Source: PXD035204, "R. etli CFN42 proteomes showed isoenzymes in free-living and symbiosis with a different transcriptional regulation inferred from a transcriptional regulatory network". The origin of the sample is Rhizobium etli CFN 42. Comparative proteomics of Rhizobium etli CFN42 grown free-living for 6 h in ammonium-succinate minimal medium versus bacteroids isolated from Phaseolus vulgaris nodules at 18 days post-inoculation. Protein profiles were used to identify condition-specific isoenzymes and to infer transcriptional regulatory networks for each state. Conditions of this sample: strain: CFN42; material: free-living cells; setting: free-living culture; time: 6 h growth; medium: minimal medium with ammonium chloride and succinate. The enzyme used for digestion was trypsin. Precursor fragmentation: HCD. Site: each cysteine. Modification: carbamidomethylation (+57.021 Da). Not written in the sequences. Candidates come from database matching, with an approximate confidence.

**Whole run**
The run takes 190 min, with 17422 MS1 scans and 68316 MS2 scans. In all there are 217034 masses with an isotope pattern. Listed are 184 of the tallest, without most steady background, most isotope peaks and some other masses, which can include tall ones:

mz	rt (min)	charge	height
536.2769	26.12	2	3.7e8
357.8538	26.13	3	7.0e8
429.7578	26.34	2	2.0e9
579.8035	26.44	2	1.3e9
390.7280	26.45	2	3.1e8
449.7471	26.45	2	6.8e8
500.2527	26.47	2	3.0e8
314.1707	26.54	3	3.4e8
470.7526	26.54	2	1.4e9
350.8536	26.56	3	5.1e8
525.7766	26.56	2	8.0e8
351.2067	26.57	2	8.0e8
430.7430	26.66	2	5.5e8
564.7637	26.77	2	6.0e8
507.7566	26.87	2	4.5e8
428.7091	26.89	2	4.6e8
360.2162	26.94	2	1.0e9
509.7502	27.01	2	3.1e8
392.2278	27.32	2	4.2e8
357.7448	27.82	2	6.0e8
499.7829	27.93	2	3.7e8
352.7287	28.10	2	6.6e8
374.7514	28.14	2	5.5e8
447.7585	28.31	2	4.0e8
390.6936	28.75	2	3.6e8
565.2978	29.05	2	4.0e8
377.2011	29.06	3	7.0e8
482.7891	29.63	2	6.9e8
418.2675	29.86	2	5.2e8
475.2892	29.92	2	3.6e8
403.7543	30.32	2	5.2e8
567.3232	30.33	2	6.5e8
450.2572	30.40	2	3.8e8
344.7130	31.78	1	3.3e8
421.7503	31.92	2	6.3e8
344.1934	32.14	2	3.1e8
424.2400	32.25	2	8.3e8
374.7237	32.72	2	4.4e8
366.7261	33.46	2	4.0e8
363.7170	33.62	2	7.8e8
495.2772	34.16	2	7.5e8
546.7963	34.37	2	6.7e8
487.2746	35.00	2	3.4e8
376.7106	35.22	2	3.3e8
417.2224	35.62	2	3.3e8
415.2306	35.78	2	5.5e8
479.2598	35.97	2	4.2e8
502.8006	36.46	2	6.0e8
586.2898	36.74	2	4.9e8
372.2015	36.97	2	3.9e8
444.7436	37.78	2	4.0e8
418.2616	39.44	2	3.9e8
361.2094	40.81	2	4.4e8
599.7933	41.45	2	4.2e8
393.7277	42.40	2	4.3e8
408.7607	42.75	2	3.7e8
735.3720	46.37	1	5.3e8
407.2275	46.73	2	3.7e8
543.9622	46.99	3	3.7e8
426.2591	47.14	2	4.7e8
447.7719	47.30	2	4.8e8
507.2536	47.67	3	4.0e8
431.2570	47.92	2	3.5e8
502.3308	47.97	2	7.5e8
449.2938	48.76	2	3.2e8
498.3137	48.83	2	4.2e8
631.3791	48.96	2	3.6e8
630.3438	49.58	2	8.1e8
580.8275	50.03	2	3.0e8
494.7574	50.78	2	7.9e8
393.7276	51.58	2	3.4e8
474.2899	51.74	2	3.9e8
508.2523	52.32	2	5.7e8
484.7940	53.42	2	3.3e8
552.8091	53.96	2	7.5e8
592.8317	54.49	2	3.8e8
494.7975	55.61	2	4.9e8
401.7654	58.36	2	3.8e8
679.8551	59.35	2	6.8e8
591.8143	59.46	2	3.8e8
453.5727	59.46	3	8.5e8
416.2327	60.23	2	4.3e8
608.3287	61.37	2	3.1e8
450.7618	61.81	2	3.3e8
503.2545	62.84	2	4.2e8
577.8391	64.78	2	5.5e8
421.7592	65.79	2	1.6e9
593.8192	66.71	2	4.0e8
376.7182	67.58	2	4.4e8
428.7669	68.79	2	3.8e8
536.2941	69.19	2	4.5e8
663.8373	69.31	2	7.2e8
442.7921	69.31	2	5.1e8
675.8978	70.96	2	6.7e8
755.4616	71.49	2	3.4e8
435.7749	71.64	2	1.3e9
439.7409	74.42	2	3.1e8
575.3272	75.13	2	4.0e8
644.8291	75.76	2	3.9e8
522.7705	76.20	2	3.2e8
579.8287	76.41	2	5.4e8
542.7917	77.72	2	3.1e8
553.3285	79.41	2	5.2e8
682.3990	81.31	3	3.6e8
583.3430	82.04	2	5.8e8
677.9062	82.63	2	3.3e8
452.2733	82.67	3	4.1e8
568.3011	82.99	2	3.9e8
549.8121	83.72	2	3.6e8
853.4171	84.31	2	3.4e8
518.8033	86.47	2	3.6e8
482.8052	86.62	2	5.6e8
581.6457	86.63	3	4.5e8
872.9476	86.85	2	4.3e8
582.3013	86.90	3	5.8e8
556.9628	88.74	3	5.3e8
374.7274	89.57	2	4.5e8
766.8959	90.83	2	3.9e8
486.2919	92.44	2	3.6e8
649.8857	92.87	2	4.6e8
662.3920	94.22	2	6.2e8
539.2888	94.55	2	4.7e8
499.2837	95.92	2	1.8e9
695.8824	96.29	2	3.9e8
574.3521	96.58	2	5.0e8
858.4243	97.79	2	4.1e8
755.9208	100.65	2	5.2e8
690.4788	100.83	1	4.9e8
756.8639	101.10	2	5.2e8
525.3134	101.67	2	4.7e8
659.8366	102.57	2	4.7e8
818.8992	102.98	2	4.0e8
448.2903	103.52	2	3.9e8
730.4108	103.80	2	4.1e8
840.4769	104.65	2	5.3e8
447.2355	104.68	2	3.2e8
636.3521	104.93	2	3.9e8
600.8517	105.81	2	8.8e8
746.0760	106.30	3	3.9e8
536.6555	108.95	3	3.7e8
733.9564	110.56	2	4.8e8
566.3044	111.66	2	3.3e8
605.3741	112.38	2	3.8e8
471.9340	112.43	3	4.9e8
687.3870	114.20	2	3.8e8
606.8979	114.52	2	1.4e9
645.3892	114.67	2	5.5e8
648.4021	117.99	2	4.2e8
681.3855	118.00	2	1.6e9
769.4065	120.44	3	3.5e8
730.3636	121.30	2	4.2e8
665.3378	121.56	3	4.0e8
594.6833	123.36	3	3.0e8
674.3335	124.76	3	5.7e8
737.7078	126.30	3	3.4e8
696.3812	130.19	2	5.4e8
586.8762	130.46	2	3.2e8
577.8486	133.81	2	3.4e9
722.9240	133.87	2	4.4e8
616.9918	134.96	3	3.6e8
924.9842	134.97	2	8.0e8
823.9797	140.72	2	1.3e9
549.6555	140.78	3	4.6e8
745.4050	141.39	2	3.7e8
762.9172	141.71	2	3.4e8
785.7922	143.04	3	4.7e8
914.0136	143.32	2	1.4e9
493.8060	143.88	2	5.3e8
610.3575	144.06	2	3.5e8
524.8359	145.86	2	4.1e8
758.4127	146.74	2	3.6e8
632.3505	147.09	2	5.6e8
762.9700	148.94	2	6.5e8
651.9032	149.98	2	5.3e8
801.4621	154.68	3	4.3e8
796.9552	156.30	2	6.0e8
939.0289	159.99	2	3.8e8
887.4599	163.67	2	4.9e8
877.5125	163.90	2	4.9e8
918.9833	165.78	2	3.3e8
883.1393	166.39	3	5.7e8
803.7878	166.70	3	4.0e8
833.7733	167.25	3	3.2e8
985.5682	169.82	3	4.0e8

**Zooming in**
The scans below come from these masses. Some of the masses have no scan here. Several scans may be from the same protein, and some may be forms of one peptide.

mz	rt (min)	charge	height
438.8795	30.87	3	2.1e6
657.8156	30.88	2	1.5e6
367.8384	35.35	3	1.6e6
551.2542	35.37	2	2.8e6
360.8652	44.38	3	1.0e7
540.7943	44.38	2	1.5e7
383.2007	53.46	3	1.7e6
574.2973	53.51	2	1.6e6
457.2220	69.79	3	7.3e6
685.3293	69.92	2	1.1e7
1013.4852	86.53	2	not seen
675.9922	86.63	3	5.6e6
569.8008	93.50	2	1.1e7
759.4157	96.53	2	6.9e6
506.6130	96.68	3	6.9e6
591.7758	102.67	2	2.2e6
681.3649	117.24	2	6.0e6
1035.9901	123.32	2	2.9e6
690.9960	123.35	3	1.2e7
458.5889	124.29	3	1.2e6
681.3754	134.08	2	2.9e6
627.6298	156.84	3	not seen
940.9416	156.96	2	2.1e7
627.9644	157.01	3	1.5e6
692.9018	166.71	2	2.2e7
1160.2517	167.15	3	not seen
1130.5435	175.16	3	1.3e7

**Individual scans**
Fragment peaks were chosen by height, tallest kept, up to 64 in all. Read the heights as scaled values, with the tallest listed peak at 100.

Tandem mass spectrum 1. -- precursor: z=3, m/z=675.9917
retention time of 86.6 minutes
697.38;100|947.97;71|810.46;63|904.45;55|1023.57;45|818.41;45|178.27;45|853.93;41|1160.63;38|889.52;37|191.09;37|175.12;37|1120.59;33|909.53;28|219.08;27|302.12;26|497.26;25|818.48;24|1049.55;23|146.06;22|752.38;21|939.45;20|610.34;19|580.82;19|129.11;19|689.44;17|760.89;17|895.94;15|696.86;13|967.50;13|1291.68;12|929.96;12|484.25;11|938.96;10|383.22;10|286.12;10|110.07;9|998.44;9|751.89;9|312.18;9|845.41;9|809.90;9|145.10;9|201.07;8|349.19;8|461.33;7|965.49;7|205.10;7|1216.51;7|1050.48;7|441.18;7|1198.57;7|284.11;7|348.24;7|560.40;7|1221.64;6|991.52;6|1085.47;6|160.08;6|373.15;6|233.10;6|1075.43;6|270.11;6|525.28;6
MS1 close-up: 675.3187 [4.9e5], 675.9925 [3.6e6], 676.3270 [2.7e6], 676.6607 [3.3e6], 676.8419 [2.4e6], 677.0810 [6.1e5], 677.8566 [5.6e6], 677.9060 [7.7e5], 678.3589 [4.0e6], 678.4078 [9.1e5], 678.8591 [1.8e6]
Sequence: MSTADQTMHNVISLNAHR
Certainty: 99%
Not ruled out: none found
Annotation: 697.38: y6; 947.97: y17²⁺; 810.46: y7; 904.45: y16²⁺; 1023.57: y9; 818.41: y14²⁺; 853.93: y15²⁺; 1160.63: y10; 191.09: a2; 175.12: y1; 909.53: y8; 219.08: b2; 302.12: b3-H2O; 497.26: y4; 752.38: y13-NH3²⁺; 939.45: y17-NH3²⁺; 610.34: y5; 580.82: y10²⁺; 760.89: y13²⁺; 895.94: y16-NH3²⁺; 696.86: y12²⁺; 1291.68: y11; 938.96: y17-H2O²⁺; 383.22: y3; 110.07: Imm-H; 751.89: y13-H2O²⁺; 312.18: y2; 845.41: y15-NH3²⁺; 809.90: y14-NH3²⁺; 201.07: b2-H2O; 349.19: y6²⁺; 205.10: TM-CO internal; 1216.51: b11; 373.15: b4-H2O; 233.10: TM internal

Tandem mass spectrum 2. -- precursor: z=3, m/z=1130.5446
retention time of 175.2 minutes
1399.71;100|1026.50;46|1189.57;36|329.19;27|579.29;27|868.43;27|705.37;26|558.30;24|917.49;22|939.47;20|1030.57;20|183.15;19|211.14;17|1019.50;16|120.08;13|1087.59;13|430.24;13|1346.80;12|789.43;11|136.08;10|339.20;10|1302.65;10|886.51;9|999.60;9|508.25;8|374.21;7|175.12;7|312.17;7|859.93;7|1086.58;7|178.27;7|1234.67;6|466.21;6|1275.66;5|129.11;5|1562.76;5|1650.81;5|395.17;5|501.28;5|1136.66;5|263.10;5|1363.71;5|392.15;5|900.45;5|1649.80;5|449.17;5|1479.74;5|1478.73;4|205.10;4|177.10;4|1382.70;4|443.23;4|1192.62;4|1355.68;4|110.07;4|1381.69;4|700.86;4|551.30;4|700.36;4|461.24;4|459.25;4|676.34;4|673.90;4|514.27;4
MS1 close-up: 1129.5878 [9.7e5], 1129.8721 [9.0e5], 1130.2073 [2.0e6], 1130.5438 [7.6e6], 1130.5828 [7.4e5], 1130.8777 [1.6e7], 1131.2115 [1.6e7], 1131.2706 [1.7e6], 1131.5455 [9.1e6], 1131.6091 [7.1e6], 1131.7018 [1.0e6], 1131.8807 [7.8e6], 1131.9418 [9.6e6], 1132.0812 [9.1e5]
Sequence: LAGHEAPLQLGFEDFDSYPLYSAYFGATPGR
Certainty: 99%
Not ruled out: none found
Annotation: 1399.71: y13; 1026.50: y10; 1189.57: y11; 329.19: y3; 579.29: b6; 868.43: y8; 705.37: y7; 558.30: y6; 917.49: b9; 939.47: y9; 1030.57: b10; 183.15: PL-CO internal; 211.14: PL internal; 120.08: Imm-F; 1087.59: b11; 430.24: y4; 789.43: b8; 136.08: Imm-Y; 339.20: PLQ internal; 1302.65: y12; 508.25: b5; 374.21: YPL internal; 175.12: y1; 312.17: y3-NH3; 1234.67: b12; 1562.76: y14; 1650.81: y15 isotope; 395.17: AGHE internal; 501.28: y5; 263.10: DF internal; 1363.71: b13; 392.15: FED internal; 900.45: b9-NH3; 1649.80: y15; 449.17: GFED internal; 1479.74: b14 isotope; 1478.73: b14; 205.10: GF internal; 177.10: GF-CO internal; 1382.70: y13-H2O isotope; 110.07: Imm-H; 1381.69: y13-H2O; 700.86: y13²⁺ isotope; 551.30: a6; 700.36: y13²⁺; 461.24: SYPL internal; 459.25: b9²⁺; 676.34: b7

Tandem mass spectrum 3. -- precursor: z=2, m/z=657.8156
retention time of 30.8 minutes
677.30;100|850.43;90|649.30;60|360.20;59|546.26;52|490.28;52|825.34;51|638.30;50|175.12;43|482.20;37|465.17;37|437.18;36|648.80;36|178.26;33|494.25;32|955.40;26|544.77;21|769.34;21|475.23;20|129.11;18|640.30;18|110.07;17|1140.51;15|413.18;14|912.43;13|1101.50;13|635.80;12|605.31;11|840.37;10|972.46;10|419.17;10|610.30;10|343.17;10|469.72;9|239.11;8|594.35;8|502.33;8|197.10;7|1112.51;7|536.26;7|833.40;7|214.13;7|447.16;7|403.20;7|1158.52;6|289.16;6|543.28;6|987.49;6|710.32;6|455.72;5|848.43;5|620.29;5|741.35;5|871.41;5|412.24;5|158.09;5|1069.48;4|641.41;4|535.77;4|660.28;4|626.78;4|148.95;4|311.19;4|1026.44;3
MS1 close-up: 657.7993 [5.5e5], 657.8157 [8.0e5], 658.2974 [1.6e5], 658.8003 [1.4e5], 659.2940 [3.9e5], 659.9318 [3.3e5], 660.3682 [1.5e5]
Sequence: GRETHEDIMAR
Certainty: 99%
Not ruled out: none found
Annotation: 649.30: precursor-NH3²⁺; 490.28: y4; 825.34: b7; 175.12: y1; 110.07: Imm-H; 1140.51: b10; 413.18: b7²⁺; 1101.50: y9; 605.31: y5; 972.46: y8; 343.17: b3; 469.72: b8²⁺; 197.10: b2-NH3; 1112.51: a10; 214.13: b2; 710.32: b6; 871.41: y7; 158.09: y1-NH3; 1069.48: b9

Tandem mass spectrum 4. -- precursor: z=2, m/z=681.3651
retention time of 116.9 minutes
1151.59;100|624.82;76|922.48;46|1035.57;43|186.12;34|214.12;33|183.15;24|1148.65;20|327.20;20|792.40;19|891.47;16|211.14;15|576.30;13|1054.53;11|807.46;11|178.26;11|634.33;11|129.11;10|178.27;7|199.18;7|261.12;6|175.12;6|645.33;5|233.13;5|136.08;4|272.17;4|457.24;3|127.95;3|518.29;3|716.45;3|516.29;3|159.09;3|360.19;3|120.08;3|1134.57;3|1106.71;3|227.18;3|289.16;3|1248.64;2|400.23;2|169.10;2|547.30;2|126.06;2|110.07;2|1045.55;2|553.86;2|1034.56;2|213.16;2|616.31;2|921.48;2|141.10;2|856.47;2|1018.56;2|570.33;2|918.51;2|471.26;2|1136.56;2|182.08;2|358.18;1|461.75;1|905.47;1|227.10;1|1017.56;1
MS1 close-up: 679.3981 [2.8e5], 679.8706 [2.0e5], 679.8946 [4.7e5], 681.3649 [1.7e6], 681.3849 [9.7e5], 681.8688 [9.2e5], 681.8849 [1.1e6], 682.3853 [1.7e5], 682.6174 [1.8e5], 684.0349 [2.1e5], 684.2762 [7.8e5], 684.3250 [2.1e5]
Sequence: LPPYVFEQVNR
Certainty: 99%
Not ruled out: none found
Annotation: 1151.59: y9; 624.82: y10²⁺; 186.12: VN-CO internal; 214.12: VN internal; 183.15: a2; 792.40: y6; 891.47: y7; 211.14: b2; 576.30: y9²⁺; 1054.53: y8; 261.12: PY internal; 175.12: y1; 645.33: y5; 233.13: PY-CO internal; 136.08: Imm-Y; 457.24: PPYV internal; 516.29: y4; 360.19: PYV internal; 120.08: Imm-F; 1134.57: y9-NH3; 289.16: y2; 1248.64: y10; 616.31: y10-NH3²⁺; 570.33: b5; 471.26: b4; 358.18: PPY internal

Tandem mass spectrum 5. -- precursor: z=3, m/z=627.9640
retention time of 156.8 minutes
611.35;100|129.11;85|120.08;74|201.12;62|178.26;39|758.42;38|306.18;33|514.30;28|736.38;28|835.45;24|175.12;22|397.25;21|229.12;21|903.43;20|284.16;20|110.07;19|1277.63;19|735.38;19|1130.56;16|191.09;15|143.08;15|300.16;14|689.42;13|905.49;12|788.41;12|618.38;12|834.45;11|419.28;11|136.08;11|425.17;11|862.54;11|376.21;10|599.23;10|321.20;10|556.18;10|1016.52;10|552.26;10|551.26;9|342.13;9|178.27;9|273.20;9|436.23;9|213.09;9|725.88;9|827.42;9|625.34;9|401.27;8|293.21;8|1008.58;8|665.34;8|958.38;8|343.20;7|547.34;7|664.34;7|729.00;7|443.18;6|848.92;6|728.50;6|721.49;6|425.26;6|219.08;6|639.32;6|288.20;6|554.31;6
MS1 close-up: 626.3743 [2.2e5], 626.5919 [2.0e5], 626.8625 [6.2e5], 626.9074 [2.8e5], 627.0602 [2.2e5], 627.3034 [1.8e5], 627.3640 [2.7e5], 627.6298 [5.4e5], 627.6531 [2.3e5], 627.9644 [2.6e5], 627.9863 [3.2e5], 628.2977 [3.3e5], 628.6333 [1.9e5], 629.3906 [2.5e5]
Sequence: SMSVEPDETFFPPLER as its M+1 isotope
Certainty: 90%
Not ruled out: none found
Annotation: 611.35: y5; 120.08: Imm-F; 758.42: y6; 306.18: y5²⁺; 514.30: y4; 175.12: y1; 191.09: a2; 905.49: y7; 342.13: EPD internal; 958.38: b9-H2O; 443.18: PDET internal; 219.08: b2

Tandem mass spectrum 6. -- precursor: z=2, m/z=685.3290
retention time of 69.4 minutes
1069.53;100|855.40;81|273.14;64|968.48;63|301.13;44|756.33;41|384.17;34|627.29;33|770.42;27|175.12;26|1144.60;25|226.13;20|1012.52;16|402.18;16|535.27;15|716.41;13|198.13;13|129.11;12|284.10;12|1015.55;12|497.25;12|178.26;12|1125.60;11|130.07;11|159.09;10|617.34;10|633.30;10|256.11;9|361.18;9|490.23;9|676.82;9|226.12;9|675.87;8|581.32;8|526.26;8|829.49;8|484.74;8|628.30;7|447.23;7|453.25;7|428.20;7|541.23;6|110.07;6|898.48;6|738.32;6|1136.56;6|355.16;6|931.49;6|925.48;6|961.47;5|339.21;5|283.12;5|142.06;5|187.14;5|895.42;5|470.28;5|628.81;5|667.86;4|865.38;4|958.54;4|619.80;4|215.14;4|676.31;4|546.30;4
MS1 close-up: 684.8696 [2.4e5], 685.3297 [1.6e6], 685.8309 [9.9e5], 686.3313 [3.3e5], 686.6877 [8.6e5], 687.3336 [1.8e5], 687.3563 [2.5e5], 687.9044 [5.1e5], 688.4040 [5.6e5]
Sequence: NWTIVEHEADR
Certainty: 99%
Not ruled out: none found
Annotation: 1069.53: y9; 855.40: y7; 273.14: a2; 968.48: y8; 301.13: b2; 756.33: y6; 384.17: b3-H2O; 627.29: y5; 175.12: y1; 402.18: b3; 535.27: y9²⁺; 284.10: b2-NH3; 497.25: b4-H2O; 159.09: Imm-W; 361.18: y3; 490.23: y4; 676.82: precursor-NH3²⁺; 526.26: y9-H2O²⁺; 484.74: y8²⁺; 428.20: y7²⁺; 110.07: Imm-H; 738.32: y6-H2O; 283.12: b2-H2O; 187.14: TI-CO internal; 619.80: y10-NH3²⁺; 215.14: TI internal

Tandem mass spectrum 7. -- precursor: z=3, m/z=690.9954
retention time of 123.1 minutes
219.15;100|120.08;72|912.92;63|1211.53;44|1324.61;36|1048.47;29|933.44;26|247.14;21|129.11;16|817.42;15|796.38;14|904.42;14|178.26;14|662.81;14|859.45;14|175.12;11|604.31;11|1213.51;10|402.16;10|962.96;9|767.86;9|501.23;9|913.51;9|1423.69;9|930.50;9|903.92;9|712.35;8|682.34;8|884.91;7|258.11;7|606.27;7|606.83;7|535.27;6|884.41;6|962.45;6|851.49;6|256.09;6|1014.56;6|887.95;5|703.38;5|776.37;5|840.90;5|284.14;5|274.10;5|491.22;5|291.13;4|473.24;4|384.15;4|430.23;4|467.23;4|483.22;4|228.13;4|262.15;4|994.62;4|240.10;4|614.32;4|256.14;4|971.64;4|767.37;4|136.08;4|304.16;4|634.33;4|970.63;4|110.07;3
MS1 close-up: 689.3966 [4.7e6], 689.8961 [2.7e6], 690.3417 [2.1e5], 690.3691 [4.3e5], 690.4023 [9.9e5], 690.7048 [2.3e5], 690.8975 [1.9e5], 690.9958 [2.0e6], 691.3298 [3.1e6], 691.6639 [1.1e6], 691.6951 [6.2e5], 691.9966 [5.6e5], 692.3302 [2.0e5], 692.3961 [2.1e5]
Sequence: FVGSEQVLYDHNFCLSR
Certainty: 99%
Not ruled out: none found
Annotation: 219.15: a2; 120.08: Imm-F; 912.92: y15²⁺; 1211.53: y9; 1324.61: y10; 1048.47: y8; 933.44: y7; 247.14: b2; 796.38: y6; 904.42: y15-NH3²⁺; 662.81: y10²⁺; 175.12: y1; 402.16: GSEQ internal; 962.96: y16²⁺ isotope; 767.86: y12-NH3²⁺; 1423.69: y11; 903.92: y15-H2O²⁺; 712.35: y11²⁺; 682.34: y5; 884.91: y14²⁺ isotope; 258.11: EQ internal; 606.27: y9²⁺; 535.27: y4; 884.41: y14²⁺; 962.45: y16²⁺; 256.09: GSE-H2O internal; 776.37: y12²⁺; 840.90: y13²⁺; 274.10: GSE internal; 467.23: y7²⁺; 228.13: QV internal; 262.15: y2; 240.10: EQ-H2O internal; 767.37: y12-H2O²⁺; 136.08: Imm-Y; 304.16: b3; 110.07: Imm-H
Further peaks fit a co-eluting peptide: LPGGHATPQPWINVISNDR [z=3] - 491.22: y4; 604.31: y5; 634.33: b7; 817.42: y7; 859.45: b9; 930.50: y8

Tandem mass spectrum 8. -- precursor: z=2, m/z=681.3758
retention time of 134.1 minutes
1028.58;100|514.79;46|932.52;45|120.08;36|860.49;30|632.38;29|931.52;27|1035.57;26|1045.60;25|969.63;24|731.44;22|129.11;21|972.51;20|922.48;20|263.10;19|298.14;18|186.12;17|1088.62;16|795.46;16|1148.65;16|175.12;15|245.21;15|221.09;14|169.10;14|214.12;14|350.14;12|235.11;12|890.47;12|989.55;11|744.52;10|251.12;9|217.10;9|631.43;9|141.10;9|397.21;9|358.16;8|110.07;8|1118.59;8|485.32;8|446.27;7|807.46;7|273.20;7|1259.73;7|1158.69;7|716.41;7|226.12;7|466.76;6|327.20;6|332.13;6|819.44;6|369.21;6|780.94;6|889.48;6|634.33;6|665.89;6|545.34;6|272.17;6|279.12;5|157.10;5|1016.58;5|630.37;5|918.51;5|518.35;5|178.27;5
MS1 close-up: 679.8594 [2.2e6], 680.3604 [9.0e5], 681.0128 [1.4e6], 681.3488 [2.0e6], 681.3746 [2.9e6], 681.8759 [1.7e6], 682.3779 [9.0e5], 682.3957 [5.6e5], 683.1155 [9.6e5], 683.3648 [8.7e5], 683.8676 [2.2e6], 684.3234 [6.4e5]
Sequence: YGIPAEVSVALSR
Certainty: 99%
Not ruled out: none found
Annotation: 1028.58: y10; 514.79: y10²⁺; 860.49: y8; 632.38: y6; 931.52: y9; 731.44: y7; 298.14: PAE internal; 175.12: y1; 221.09: b2; 397.21: PAEV internal; 446.27: y4; 545.34: y5

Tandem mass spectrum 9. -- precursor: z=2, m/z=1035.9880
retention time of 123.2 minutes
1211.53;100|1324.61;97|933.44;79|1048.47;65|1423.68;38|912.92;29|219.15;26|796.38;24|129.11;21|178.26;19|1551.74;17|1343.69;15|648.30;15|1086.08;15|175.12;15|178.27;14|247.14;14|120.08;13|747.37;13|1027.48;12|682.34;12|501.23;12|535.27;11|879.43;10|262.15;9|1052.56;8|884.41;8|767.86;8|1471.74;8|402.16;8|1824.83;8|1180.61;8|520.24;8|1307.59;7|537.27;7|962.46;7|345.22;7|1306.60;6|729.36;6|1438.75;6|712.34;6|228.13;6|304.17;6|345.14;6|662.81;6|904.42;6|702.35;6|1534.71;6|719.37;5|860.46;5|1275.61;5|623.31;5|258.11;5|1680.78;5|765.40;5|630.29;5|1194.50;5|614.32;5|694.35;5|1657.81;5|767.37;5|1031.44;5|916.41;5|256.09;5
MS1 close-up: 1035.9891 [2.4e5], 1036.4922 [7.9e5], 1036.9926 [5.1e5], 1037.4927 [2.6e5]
The same neutral mass as scan 7, at another charge and at about the same time. The peaks in common include that scan's y9, y10, y10²⁺, y11, y11²⁺, y14²⁺, y15²⁺ and y16²⁺.
Sequence: FVGSEQVLYDHNFCLSR
Certainty: 99%
Not ruled out: none found
Annotation: 1211.53: y9; 1324.61: y10; 933.44: y7; 1048.47: y8; 1423.68: y11; 912.92: y15²⁺; 219.15: a2; 796.38: y6; 1551.74: y12; 648.30: b6; 175.12: y1; 247.14: b2; 120.08: Imm-F; 747.37: b7; 1027.48: precursor-NH3²⁺; 682.34: y5; 535.27: y4; 262.15: y2; 884.41: y14²⁺; 767.86: y12-NH3²⁺; 402.16: GSEQ internal; 1824.83: y15; 520.24: b5; 1307.59: y10-NH3; 962.46: y16²⁺; 1306.60: y10-H2O; 729.36: b7-H2O; 712.34: y11²⁺; 228.13: QV internal; 304.17: b3; 345.14: SEQ internal; 662.81: y10²⁺; 1534.71: y12-NH3; 719.37: a7; 860.46: b8; 1275.61: b11; 258.11: EQ internal; 1680.78: y13; 630.29: b6-H2O; 1194.50: y9-NH3; 767.37: y12-H2O²⁺; 1031.44: y8-NH3; 916.41: y7-NH3

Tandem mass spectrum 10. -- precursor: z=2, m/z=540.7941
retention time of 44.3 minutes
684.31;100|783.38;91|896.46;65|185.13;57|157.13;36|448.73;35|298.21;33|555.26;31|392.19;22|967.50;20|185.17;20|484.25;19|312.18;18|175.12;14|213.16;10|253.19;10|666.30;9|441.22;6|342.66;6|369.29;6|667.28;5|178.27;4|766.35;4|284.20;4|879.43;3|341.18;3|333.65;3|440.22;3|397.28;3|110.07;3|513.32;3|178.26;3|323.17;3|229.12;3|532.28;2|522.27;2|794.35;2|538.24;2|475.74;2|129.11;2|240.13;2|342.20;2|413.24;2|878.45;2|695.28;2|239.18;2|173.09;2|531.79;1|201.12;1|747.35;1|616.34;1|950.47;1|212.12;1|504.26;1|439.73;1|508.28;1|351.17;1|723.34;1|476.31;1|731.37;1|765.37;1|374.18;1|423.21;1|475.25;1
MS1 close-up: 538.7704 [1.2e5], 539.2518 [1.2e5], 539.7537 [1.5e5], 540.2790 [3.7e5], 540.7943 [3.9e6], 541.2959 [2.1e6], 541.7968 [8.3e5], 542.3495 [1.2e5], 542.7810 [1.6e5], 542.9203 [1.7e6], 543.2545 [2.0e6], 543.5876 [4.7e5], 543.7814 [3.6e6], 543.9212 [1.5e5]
Sequence: LALVENEHR
Certainty: 99%
Not ruled out: none found
Annotation: 684.31: y5; 783.38: y6; 896.46: y7; 185.13: b2; 157.13: a2; 448.73: y7²⁺; 298.21: b3; 555.26: y4; 392.19: y6²⁺; 967.50: y8; 185.17: LV-CO internal; 484.25: y8²⁺; 312.18: y2; 175.12: y1; 213.16: LV internal; 666.30: y5-H2O; 441.22: y3; 342.66: y5²⁺; 369.29: a4; 667.28: y5-NH3; 766.35: y6-NH3; 284.20: ALV internal; 879.43: y7-NH3; 333.65: y5-H2O²⁺; 440.22: y7-NH3²⁺; 397.28: b4; 110.07: Imm-H; 229.12: VE internal; 532.28: precursor-NH3²⁺; 538.24: y4-NH3; 475.74: y8-NH3²⁺; 342.20: LVE internal; 413.24: ALVE internal; 878.45: y7-H2O; 531.79: precursor-H2O²⁺; 201.12: VE-CO internal; 950.47: y8-NH3; 439.73: y7-H2O²⁺; 765.37: y6-H2O; 423.21: y3-H2O; 475.25: y8-H2O²⁺

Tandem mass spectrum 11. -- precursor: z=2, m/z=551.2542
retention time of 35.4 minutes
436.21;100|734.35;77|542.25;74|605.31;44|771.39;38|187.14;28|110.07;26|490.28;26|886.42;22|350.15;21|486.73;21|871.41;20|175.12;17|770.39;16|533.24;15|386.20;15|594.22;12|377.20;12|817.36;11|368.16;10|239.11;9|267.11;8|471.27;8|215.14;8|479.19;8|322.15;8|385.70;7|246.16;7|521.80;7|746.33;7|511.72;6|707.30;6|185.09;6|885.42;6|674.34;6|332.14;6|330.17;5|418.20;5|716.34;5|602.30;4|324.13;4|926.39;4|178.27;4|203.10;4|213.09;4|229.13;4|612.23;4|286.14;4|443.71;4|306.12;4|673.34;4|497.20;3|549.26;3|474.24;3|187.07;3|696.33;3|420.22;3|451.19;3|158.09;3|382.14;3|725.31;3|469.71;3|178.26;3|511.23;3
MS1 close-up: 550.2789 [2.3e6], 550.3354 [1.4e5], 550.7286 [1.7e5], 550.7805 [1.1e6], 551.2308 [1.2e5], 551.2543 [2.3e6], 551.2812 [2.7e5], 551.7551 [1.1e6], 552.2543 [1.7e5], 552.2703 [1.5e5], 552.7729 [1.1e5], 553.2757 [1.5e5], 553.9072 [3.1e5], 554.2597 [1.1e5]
Against scan 3, the neutral mass is about 213.12 Da lighter. Recurring here: that scan's y1, y4, y5 and y7. Shifted by that mass: scan 3's b6 to 497.20 (b4 here), b7 to 612.23 (b5 here).
Sequence: ETHEDIMAR
Certainty: 99%
Not ruled out: none found
Annotation: 436.21: y7²⁺; 734.35: y6; 542.25: precursor-H2O²⁺; 605.31: y5; 110.07: Imm-H; 490.28: y4; 350.15: b3-H2O; 486.73: y8²⁺; 871.41: y7; 175.12: y1; 594.22: b5-H2O; 377.20: y3; 368.16: b3; 239.11: TH internal; 267.11: HE internal; 479.19: b4-H2O; 246.16: y2; 707.30: b6-H2O; 716.34: y6-H2O; 203.10: a2; 213.09: b2-H2O; 229.13: y2-NH3; 612.23: b5; 497.20: b4; 158.09: y1-NH3; 382.14: HED internal; 725.31: b6
Further peaks fit a co-eluting peptide: TLDPAQNNAR [z=2] - 215.14: b2; 330.17: b3; 474.24: y4; 602.30: y5; 673.34: y6; 770.39: y7; 885.42: y8

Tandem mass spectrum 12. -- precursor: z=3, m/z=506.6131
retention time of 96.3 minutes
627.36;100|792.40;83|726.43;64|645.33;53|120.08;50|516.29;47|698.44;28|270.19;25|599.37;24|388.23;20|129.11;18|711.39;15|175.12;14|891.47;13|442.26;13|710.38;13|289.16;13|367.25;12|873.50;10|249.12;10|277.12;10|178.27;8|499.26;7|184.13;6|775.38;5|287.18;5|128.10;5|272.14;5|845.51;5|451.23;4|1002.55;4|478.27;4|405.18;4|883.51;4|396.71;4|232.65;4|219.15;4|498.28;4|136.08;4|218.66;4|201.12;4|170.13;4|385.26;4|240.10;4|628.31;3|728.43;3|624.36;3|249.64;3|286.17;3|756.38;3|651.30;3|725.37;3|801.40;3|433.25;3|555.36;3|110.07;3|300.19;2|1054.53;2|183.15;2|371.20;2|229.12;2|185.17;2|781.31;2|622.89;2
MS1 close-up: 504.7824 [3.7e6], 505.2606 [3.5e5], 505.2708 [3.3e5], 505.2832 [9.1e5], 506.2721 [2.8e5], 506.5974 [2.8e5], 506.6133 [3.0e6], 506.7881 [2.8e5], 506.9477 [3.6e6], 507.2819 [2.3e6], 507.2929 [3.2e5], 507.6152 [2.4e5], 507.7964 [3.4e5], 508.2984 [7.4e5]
Relative to scan 4, the neutral mass is about 156.10 Da heavier. Recurring here: scan 4's y1, y2, y4, y5, y6, y7 and y8. Shifted by that mass: scan 4's b2 to 367.25 (b3 here), b4 to 627.36 (b5 here), b5 to 726.43 (b6 here).
Sequence: RLPPYVFEQVNR
Certainty: 99%
Not ruled out: none found
Annotation: 627.36: b5; 792.40: y6; 726.43: b6; 645.33: y5; 120.08: Imm-F; 516.29: y4; 698.44: a6; 270.19: b2; 599.37: a5; 388.23: y3; 175.12: y1; 891.47: y7; 289.16: y2; 367.25: b3; 873.50: b7; 249.12: FE-CO internal; 277.12: FE internal; 499.26: y4-NH3; 184.13: b3²⁺; 775.38: y6-NH3; 272.14: y2-NH3; 845.51: a7; 1002.55: b8; 405.18: FEQ internal; 396.71: y6²⁺; 232.65: b4²⁺; 498.28: y4-H2O; 136.08: Imm-Y; 628.31: y5-NH3; 1054.53: y8; 371.20: y3-NH3

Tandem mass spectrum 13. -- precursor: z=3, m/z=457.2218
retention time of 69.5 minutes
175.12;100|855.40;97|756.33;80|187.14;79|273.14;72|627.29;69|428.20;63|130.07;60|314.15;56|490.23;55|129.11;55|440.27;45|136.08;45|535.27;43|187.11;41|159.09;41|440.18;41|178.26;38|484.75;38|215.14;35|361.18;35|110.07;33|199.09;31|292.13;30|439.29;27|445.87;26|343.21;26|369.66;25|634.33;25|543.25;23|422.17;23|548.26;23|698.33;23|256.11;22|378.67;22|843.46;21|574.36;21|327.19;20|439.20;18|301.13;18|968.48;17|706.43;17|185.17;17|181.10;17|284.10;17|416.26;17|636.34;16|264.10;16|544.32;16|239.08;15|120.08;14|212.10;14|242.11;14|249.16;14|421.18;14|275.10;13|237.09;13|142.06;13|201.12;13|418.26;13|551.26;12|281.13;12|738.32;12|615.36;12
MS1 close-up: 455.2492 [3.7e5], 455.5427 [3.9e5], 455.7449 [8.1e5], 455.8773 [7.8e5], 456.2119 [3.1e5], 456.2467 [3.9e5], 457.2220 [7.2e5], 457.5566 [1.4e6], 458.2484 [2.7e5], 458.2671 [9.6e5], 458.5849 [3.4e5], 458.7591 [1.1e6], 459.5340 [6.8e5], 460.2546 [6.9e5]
Same neutral mass as scan 6, in a different charge state and at about the same time. Shared peaks include scan 6's y4, y5, y6, y7, y7²⁺, y8, y8²⁺ and y9²⁺.
Sequence: NWTIVEHEADR
Certainty: 99%
Not ruled out: none found
Annotation: 175.12: y1; 855.40: y7; 756.33: y6; 187.14: TI-CO internal; 273.14: a2; 627.29: y5; 428.20: y7²⁺; 314.15: y5²⁺; 490.23: y4; 535.27: y9²⁺; 159.09: Imm-W; 484.75: y8²⁺; 215.14: TI internal; 361.18: y3; 110.07: Imm-H; 369.66: y6-H2O²⁺; 378.67: y6²⁺; 301.13: b2; 968.48: y8; 181.10: y3²⁺; 284.10: b2-NH3; 738.32: y6-H2O

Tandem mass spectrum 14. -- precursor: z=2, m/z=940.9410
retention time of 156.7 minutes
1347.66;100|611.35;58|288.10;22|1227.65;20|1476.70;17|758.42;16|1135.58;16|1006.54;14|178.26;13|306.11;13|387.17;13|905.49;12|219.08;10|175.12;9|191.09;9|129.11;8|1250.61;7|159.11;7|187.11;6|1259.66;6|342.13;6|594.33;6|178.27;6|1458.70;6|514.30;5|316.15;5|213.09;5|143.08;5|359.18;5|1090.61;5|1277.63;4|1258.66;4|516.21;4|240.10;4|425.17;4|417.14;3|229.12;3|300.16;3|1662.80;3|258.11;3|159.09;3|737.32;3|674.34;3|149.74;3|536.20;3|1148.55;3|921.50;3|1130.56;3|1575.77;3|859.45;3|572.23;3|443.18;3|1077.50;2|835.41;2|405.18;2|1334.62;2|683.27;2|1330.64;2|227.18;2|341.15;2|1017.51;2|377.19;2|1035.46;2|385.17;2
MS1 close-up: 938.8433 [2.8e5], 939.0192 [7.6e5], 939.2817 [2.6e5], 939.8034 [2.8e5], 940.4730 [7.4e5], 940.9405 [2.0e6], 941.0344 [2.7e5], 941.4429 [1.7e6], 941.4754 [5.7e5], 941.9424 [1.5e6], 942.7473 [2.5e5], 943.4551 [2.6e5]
Sequence: SMSVEPDETFFPPLER
Certainty: 99%
Not ruled out: none found
Annotation: 1347.66: y11; 611.35: y5; 288.10: b3-H2O; 1476.70: y12; 758.42: y6; 1135.58: y9; 1006.54: y8; 306.11: b3; 387.17: b4-H2O; 905.49: y7; 219.08: b2; 175.12: y1; 191.09: a2; 1250.61: y10; 159.11: SV-CO internal; 187.11: SV internal; 342.13: EPD internal; 594.33: y5-NH3; 1458.70: y12-H2O; 514.30: y4; 316.15: SVE internal; 213.09: PD internal; 516.21: b5-H2O; 229.12: VE internal; 1662.80: y14; 737.32: PDETFF internal; 674.34: y11²⁺; 1575.77: y13; 443.18: PDET internal; 405.18: b4; 1330.64: y11-NH3; 377.19: a4

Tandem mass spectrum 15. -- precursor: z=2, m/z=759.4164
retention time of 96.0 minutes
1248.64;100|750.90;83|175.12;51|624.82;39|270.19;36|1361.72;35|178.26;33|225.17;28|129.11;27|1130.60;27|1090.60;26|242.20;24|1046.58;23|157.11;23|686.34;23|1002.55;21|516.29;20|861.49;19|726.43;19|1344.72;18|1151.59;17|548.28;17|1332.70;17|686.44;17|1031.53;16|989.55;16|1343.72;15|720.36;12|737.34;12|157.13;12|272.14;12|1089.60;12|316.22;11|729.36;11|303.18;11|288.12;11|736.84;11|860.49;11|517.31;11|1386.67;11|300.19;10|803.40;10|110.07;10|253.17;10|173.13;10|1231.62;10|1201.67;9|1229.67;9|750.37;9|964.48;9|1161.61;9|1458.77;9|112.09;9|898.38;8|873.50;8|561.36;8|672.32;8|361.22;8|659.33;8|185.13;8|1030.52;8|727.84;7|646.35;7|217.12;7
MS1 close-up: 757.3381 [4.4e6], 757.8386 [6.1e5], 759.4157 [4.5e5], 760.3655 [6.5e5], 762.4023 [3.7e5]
The same neutral mass as scan 12, at another charge and at about the same time. Recurring here: scan 12's b2, b6, b7, b8, y1 and y4.
Sequence: RLPPYVFEQVNR
Certainty: 99%
Not ruled out: none found
Annotation: 1248.64: y10; 750.90: precursor-NH3²⁺; 175.12: y1; 624.82: y10²⁺; 270.19: b2; 1361.72: y11; 1130.60: b9; 242.20: a2; 157.11: y1-H2O; 1002.55: b8; 516.29: y4; 726.43: b6; 1344.72: b11 isotope; 1151.59: y9; 1343.72: b11; 272.14: y2-NH3; 253.17: b2-NH3; 1231.62: y10-NH3; 1201.67: a10; 1229.67: b10; 112.09: Imm-R-NH3; 873.50: b7

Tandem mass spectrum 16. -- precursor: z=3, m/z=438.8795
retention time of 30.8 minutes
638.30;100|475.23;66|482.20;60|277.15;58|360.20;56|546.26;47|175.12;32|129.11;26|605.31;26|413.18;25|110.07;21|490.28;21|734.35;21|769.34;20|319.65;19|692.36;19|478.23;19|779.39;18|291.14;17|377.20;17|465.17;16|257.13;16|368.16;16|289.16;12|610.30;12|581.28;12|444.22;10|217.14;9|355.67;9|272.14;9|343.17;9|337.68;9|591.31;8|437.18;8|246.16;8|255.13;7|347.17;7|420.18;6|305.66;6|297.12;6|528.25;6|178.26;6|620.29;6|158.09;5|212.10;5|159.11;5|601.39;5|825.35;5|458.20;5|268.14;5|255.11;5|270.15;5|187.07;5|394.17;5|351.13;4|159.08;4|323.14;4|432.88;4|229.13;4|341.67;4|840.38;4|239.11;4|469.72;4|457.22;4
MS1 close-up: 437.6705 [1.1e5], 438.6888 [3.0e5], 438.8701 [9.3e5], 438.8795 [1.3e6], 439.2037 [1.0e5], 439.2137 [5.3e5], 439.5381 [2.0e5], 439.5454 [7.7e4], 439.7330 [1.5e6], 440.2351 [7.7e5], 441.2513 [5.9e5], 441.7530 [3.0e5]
Same neutral mass as scan 3, in a different charge state and at about the same time. The peaks in common include scan 3's b3, b7, b7²⁺, b8²⁺, y1, y4 and y5.
Sequence: GRETHEDIMAR
Certainty: 99%
Not ruled out: none found
Annotation: 175.12: y1; 605.31: y5; 413.18: b7²⁺; 110.07: Imm-H; 490.28: y4; 734.35: y6; 291.14: b5²⁺; 377.20: y3; 368.16: ETH internal; 581.28: b5; 444.22: b4; 355.67: b6²⁺; 343.17: b3; 246.16: y2; 158.09: y1-NH3; 825.35: b7; 432.88: precursor-H2O³⁺; 229.13: y2-NH3; 469.72: b8²⁺
Further peaks fit a co-eluting peptide: VSTISSER [z=2] - 478.23: y4; 591.31: y5; 692.36: y6; 779.39: y7

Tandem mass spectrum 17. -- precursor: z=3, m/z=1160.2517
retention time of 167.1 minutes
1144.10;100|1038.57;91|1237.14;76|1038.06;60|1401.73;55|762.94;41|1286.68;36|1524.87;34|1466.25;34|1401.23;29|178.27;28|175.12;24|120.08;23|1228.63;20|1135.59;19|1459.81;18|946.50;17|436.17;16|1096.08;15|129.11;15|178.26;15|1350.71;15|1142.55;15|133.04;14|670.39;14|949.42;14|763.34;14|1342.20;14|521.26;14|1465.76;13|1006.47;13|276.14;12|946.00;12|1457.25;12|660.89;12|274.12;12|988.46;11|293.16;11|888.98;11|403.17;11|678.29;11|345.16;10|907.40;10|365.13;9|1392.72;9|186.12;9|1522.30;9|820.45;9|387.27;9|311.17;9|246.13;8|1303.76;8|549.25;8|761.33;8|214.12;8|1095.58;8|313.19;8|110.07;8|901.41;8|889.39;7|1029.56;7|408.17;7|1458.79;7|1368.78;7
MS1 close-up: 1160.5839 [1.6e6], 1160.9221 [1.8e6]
Sequence: AGFCLETQVWPDAINHDGFPNAVLRPGEVLR
Certainty: 99%
Not ruled out: none found
Annotation: 1144.10: y21²⁺; 1038.57: y19²⁺ isotope; 1237.14: y22²⁺; 1038.06: y19²⁺; 1401.73: y25²⁺ isotope; 762.94: y14²⁺; 1286.68: y23²⁺; 1524.87: y14; 1466.25: y26²⁺ isotope; 1401.23: y25²⁺; 175.12: y1; 120.08: Imm-F; 1228.63: y22-NH3²⁺; 1135.59: y21-NH3²⁺; 946.50: y17²⁺ isotope; 436.17: b4; 1096.08: y20²⁺ isotope; 1350.71: y24²⁺; 133.04: Imm-C(cam); 670.39: y6; 1342.20: y24-NH3²⁺; 521.26: a5; 1465.76: y26²⁺; 1006.47: b9; 276.14: b3; 946.00: y17²⁺; 1457.25: y26-NH3²⁺; 660.89: y12²⁺; 274.12: CL internal; 988.46: b9-H2O; 888.98: y16²⁺; 403.17: CLE internal; 678.29: b6; 907.40: b8; 365.13: GFC internal; 1392.72: y25-NH3²⁺; 1522.30: y27²⁺; 820.45: y15²⁺; 387.27: y3; 246.13: CL-CO internal; 1303.76: y12-NH3; 549.25: b5; 761.33: b7-H2O; 1095.58: y20²⁺; 110.07: Imm-H; 889.39: b8-H2O; 1029.56: y19-NH3²⁺; 408.17: a4

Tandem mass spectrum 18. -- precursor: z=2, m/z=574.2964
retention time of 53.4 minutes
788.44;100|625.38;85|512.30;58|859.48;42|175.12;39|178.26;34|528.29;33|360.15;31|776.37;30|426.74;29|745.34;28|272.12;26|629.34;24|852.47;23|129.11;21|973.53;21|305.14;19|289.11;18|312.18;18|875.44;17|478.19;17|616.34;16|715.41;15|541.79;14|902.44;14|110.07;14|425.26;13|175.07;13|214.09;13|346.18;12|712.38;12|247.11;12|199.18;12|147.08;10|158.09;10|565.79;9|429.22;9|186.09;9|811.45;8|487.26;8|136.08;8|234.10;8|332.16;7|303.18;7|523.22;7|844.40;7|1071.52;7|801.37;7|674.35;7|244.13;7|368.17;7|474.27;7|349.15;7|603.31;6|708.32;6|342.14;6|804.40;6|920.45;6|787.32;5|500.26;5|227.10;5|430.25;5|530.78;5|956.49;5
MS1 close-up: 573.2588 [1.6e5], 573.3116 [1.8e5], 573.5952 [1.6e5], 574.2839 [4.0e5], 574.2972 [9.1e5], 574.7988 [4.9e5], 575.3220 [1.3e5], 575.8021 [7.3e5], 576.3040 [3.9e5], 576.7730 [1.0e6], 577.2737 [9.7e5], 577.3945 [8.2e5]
Sequence: SSNAYLSLHR
Certainty: 99%
Not ruled out: none found
Annotation: 788.44: y6; 625.38: y5; 512.30: y4; 859.48: y7; 175.12: y1; 360.15: b4; 973.53: y8; 289.11: b3; 312.18: y2; 110.07: Imm-H; 425.26: y3; 175.07: b2; 147.08: a2; 158.09: y1-NH3; 565.79: precursor-NH3²⁺; 186.09: NA internal; 487.26: y8²⁺; 136.08: Imm-Y; 332.16: a4; 523.22: b5; 349.15: NAY internal; 342.14: b4-H2O; 430.25: y7²⁺; 530.78: y9²⁺; 956.49: y8-NH3

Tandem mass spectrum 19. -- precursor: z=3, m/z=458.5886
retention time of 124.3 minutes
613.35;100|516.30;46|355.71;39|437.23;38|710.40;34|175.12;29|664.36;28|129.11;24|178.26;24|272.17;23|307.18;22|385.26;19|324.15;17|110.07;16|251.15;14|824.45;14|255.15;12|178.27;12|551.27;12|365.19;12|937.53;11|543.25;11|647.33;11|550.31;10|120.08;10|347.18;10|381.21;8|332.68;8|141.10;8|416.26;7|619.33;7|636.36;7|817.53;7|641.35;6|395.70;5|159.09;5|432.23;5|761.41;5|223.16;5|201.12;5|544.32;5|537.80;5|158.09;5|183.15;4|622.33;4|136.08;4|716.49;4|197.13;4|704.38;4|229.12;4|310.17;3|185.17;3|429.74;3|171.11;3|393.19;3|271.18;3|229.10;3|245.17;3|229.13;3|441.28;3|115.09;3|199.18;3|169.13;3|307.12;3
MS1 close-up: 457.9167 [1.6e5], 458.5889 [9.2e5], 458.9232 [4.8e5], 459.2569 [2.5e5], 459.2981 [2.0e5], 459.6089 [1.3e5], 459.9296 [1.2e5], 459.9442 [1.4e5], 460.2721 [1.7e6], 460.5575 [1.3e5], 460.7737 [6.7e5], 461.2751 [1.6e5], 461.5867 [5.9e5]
Sequence: IWHLNPPMLPR
Certainty: 99%
Not ruled out: none found
Annotation: 613.35: y5; 516.30: y4; 355.71: y6²⁺; 437.23: b3; 710.40: y6; 175.12: y1; 664.36: b5; 272.17: y2; 307.18: y5²⁺; 385.26: y3; 324.15: WH internal; 110.07: Imm-H; 251.15: HL internal; 824.45: y7; 255.15: y2-NH3; 551.27: WHLN internal; 365.19: HLN internal; 937.53: y8; 647.33: b5-NH3; 550.31: b4; 381.21: b6²⁺; 332.68: b5²⁺; 636.36: a5; 159.09: Imm-W; 761.41: b6; 223.16: HL-CO internal; 537.80: y9²⁺; 158.09: y1-NH3; 622.33: y10-NH3²⁺; 429.74: b7²⁺; 229.10: PM internal

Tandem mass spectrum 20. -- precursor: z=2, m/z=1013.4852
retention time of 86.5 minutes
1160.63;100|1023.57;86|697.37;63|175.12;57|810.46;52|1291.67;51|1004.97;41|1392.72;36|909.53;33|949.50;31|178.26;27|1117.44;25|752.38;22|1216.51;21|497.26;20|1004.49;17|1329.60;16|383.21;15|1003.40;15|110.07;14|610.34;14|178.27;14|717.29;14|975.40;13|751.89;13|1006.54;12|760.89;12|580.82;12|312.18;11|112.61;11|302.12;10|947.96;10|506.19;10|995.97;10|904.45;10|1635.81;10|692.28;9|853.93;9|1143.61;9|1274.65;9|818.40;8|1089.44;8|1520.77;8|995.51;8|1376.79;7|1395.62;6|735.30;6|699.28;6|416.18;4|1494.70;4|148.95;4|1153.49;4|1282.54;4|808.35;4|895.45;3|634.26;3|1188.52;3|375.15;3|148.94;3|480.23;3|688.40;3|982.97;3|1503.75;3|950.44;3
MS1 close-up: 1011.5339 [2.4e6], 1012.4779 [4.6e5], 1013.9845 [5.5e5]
The same neutral mass as scan 1, at another charge and at about the same time. The peaks in common include scan 1's y10, y10²⁺, y11, y13²⁺, y14²⁺, y15²⁺, y16²⁺ and y17²⁺.
Sequence: MSTADQTMHNVISLNAHR
Certainty: 99%
Not ruled out: none found
Annotation: 1160.63: y10; 1023.57: y9; 697.37: y6; 175.12: y1; 810.46: y7; 1291.67: y11; 1004.97: precursor-NH3²⁺; 1392.72: y12; 909.53: y8; 1117.44: b10; 752.38: y13-NH3²⁺; 1216.51: b11; 497.26: y4; 1004.49: precursor-H2O²⁺; 1329.60: b12; 383.21: y3; 1003.40: b9; 110.07: Imm-H; 610.34: y5; 717.29: b7-H2O; 975.40: a9; 751.89: y13-H2O²⁺; 1006.54: y9-NH3; 760.89: y13²⁺; 580.82: y10²⁺; 312.18: y2; 302.12: b3-H2O; 947.96: y17²⁺; 506.19: b5; 904.45: y16²⁺; 1635.81: y14; 853.93: y15²⁺; 1143.61: y10-NH3; 1274.65: y11-NH3; 818.40: y14²⁺; 1089.44: a10; 1520.77: y13; 735.30: b7; 416.18: TADQ internal; 895.45: y16-H2O²⁺; 634.26: b6; 1188.52: a11; 375.15: STAD internal; 480.23: y4-NH3; 1503.75: y13-NH3

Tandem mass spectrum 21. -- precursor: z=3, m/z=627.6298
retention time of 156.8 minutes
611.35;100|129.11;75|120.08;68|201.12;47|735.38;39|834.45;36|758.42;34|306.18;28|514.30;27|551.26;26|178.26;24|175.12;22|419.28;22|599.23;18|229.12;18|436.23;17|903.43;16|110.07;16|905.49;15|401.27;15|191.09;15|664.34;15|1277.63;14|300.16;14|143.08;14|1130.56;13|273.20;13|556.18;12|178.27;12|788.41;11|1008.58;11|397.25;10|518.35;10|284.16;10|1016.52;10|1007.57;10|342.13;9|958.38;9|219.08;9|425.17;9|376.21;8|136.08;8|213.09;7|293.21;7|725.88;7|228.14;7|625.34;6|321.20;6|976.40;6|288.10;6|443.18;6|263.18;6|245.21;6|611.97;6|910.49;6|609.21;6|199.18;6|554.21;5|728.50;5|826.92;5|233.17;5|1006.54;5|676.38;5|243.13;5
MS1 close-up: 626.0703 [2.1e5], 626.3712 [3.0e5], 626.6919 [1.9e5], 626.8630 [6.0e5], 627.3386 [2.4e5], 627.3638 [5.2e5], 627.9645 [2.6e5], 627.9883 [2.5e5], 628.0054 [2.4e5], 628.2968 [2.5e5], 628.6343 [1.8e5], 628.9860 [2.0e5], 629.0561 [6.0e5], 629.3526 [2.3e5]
Same neutral mass as scan 14, in a different charge state and at about the same time. The peaks in common include that scan's b2, y1, y4, y5, y6, y7 and y8.
Sequence: SMSVEPDETFFPPLER
Certainty: 90%
Not ruled out: none found
Annotation: 611.35: y5; 120.08: Imm-F; 758.42: y6; 306.18: y5²⁺; 514.30: y4; 175.12: y1; 905.49: y7; 191.09: a2; 342.13: EPD internal; 958.38: b9-H2O; 219.08: b2; 976.40: b9; 288.10: b3-H2O; 443.18: PDET internal; 1006.54: y8

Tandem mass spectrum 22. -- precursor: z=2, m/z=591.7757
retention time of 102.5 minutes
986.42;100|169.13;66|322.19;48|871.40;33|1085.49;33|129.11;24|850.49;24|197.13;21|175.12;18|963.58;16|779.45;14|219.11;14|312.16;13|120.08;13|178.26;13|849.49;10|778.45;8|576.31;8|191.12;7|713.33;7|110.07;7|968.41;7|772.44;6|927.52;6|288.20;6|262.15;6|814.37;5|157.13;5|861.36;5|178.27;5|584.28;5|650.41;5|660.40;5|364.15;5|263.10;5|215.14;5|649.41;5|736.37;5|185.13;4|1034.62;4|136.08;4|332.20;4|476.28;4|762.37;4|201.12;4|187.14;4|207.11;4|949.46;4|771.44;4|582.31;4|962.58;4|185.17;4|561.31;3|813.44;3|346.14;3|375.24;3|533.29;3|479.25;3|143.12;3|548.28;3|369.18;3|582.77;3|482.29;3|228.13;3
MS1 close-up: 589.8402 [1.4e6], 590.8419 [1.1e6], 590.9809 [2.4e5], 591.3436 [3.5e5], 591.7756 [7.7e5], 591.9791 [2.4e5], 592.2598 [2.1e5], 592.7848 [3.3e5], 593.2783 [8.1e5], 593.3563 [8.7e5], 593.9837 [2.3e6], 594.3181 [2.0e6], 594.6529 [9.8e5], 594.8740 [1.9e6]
Sequence: PVDGTEFDFR
Certainty: 99%
Not ruled out: none found
Annotation: 986.42: y8; 169.13: a2; 322.19: y2; 871.40: y7; 1085.49: y9; 197.13: b2; 175.12: y1; 312.16: b3; 120.08: Imm-F; 713.33: y5; 968.41: y8-H2O; 814.37: y6; 861.36: b8; 584.28: y4; 263.10: FD internal; 369.18: b4; 582.77: precursor-H2O²⁺

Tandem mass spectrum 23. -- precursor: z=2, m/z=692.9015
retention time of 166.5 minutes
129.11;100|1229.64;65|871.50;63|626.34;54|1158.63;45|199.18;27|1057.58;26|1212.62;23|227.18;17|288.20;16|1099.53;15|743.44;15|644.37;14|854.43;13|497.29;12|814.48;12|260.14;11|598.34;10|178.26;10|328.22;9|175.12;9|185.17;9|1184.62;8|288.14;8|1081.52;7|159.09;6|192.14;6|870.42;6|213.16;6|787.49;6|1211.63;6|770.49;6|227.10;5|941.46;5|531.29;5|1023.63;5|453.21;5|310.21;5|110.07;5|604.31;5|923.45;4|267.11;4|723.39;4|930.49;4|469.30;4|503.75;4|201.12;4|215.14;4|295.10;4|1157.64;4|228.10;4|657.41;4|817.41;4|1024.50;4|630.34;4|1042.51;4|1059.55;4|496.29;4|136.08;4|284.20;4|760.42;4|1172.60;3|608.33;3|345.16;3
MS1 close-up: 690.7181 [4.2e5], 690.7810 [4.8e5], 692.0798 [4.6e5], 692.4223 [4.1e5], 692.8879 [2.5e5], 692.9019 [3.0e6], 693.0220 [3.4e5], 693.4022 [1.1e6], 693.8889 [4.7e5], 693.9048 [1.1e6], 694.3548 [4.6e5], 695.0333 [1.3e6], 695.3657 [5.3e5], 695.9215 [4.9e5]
Sequence: IITWGAVIQDLR
Certainty: 99%
Not ruled out: none found
Annotation: 871.50: y8; 1158.63: y10; 199.18: a2; 1057.58: y9; 227.18: b2; 288.20: y2; 743.44: y6; 644.37: y5; 814.48: y7; 328.22: b3; 175.12: y1; 159.09: Imm-W; 531.29: y4; 310.21: b3-H2O; 496.29: b4-H2O; 284.20: AVI internal; 345.16: TWG internal

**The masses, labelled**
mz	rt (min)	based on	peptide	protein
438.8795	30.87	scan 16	GRETHEDIMAR	gmk1
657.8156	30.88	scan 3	GRETHEDIMAR	gmk1
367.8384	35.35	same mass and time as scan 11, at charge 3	ETHEDIMAR	gmk1
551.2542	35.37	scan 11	ETHEDIMAR	gmk1
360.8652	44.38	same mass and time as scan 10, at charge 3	LALVENEHR	aatCch
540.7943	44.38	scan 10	LALVENEHR	aatCch
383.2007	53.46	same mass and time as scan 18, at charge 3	SSNAYLSLHR	Glycosyltransferase protein (Q2K2Z4)
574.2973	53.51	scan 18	SSNAYLSLHR	Glycosyltransferase protein (Q2K2Z4)
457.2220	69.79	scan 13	NWTIVEHEADR	galM
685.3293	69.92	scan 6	NWTIVEHEADR	galM
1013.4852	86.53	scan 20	MSTADQTMHNVISLNAHR	aatCch
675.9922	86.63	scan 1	MSTADQTMHNVISLNAHR	aatCch
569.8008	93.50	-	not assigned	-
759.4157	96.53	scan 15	RLPPYVFEQVNR	aatCch
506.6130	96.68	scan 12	RLPPYVFEQVNR	aatCch
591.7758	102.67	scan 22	PVDGTEFDFR	galM
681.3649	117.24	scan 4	LPPYVFEQVNR	aatCch
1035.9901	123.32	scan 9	FVGSEQVLYDHNFCLSR	galM
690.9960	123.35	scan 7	FVGSEQVLYDHNFCLSR	galM
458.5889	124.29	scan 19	IWHLNPPMLPR	Glycosyltransferase protein (Q2K2Z4)
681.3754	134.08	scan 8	YGIPAEVSVALSR	gmk1
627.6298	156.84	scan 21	SMSVEPDETFFPPLER	aatCch
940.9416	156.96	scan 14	SMSVEPDETFFPPLER	aatCch
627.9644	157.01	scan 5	SMSVEPDETFFPPLER as its M+1 isotope	aatCch
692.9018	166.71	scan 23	IITWGAVIQDLR	galM
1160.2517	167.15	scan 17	AGFCLETQVWPDAINHDGFPNAVLRPGEVLR	galM
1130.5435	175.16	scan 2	LAGHEAPLQLGFEDFDSYPLYSAYFGATPGR	galM

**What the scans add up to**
- Scans 1, 4, 5, 10, 12, 14, 15, 20 and 21: 5 peptides of Aminotransferase (aatCch, Q2K918). These scans cover residues 13-24, 146-161, 372-380 and 392-409 of its 409 residues.
- Scans 2, 6, 7, 9, 13, 17, 22 and 23: 6 peptides of Aldose 1-epimerase (galM, Q2K308). These scans cover residues 33-75, 115-125, 214-223, 231-247 and 300-330 of its 340 residues.
- Scans 3, 8, 11 and 16: 3 peptides of Ribose 1,5-bisphosphate phosphokinase PhnN (gmk1, Q2KDV7). These scans cover residues 75-87 and 130-140 of its 185 residues.
- Scans 18 and 19: 2 peptides of Glycosyltransferase protein (RHE_CH04048, Q2K2Z4). These scans cover residues 91-101 and 268-277 of its 392 residues.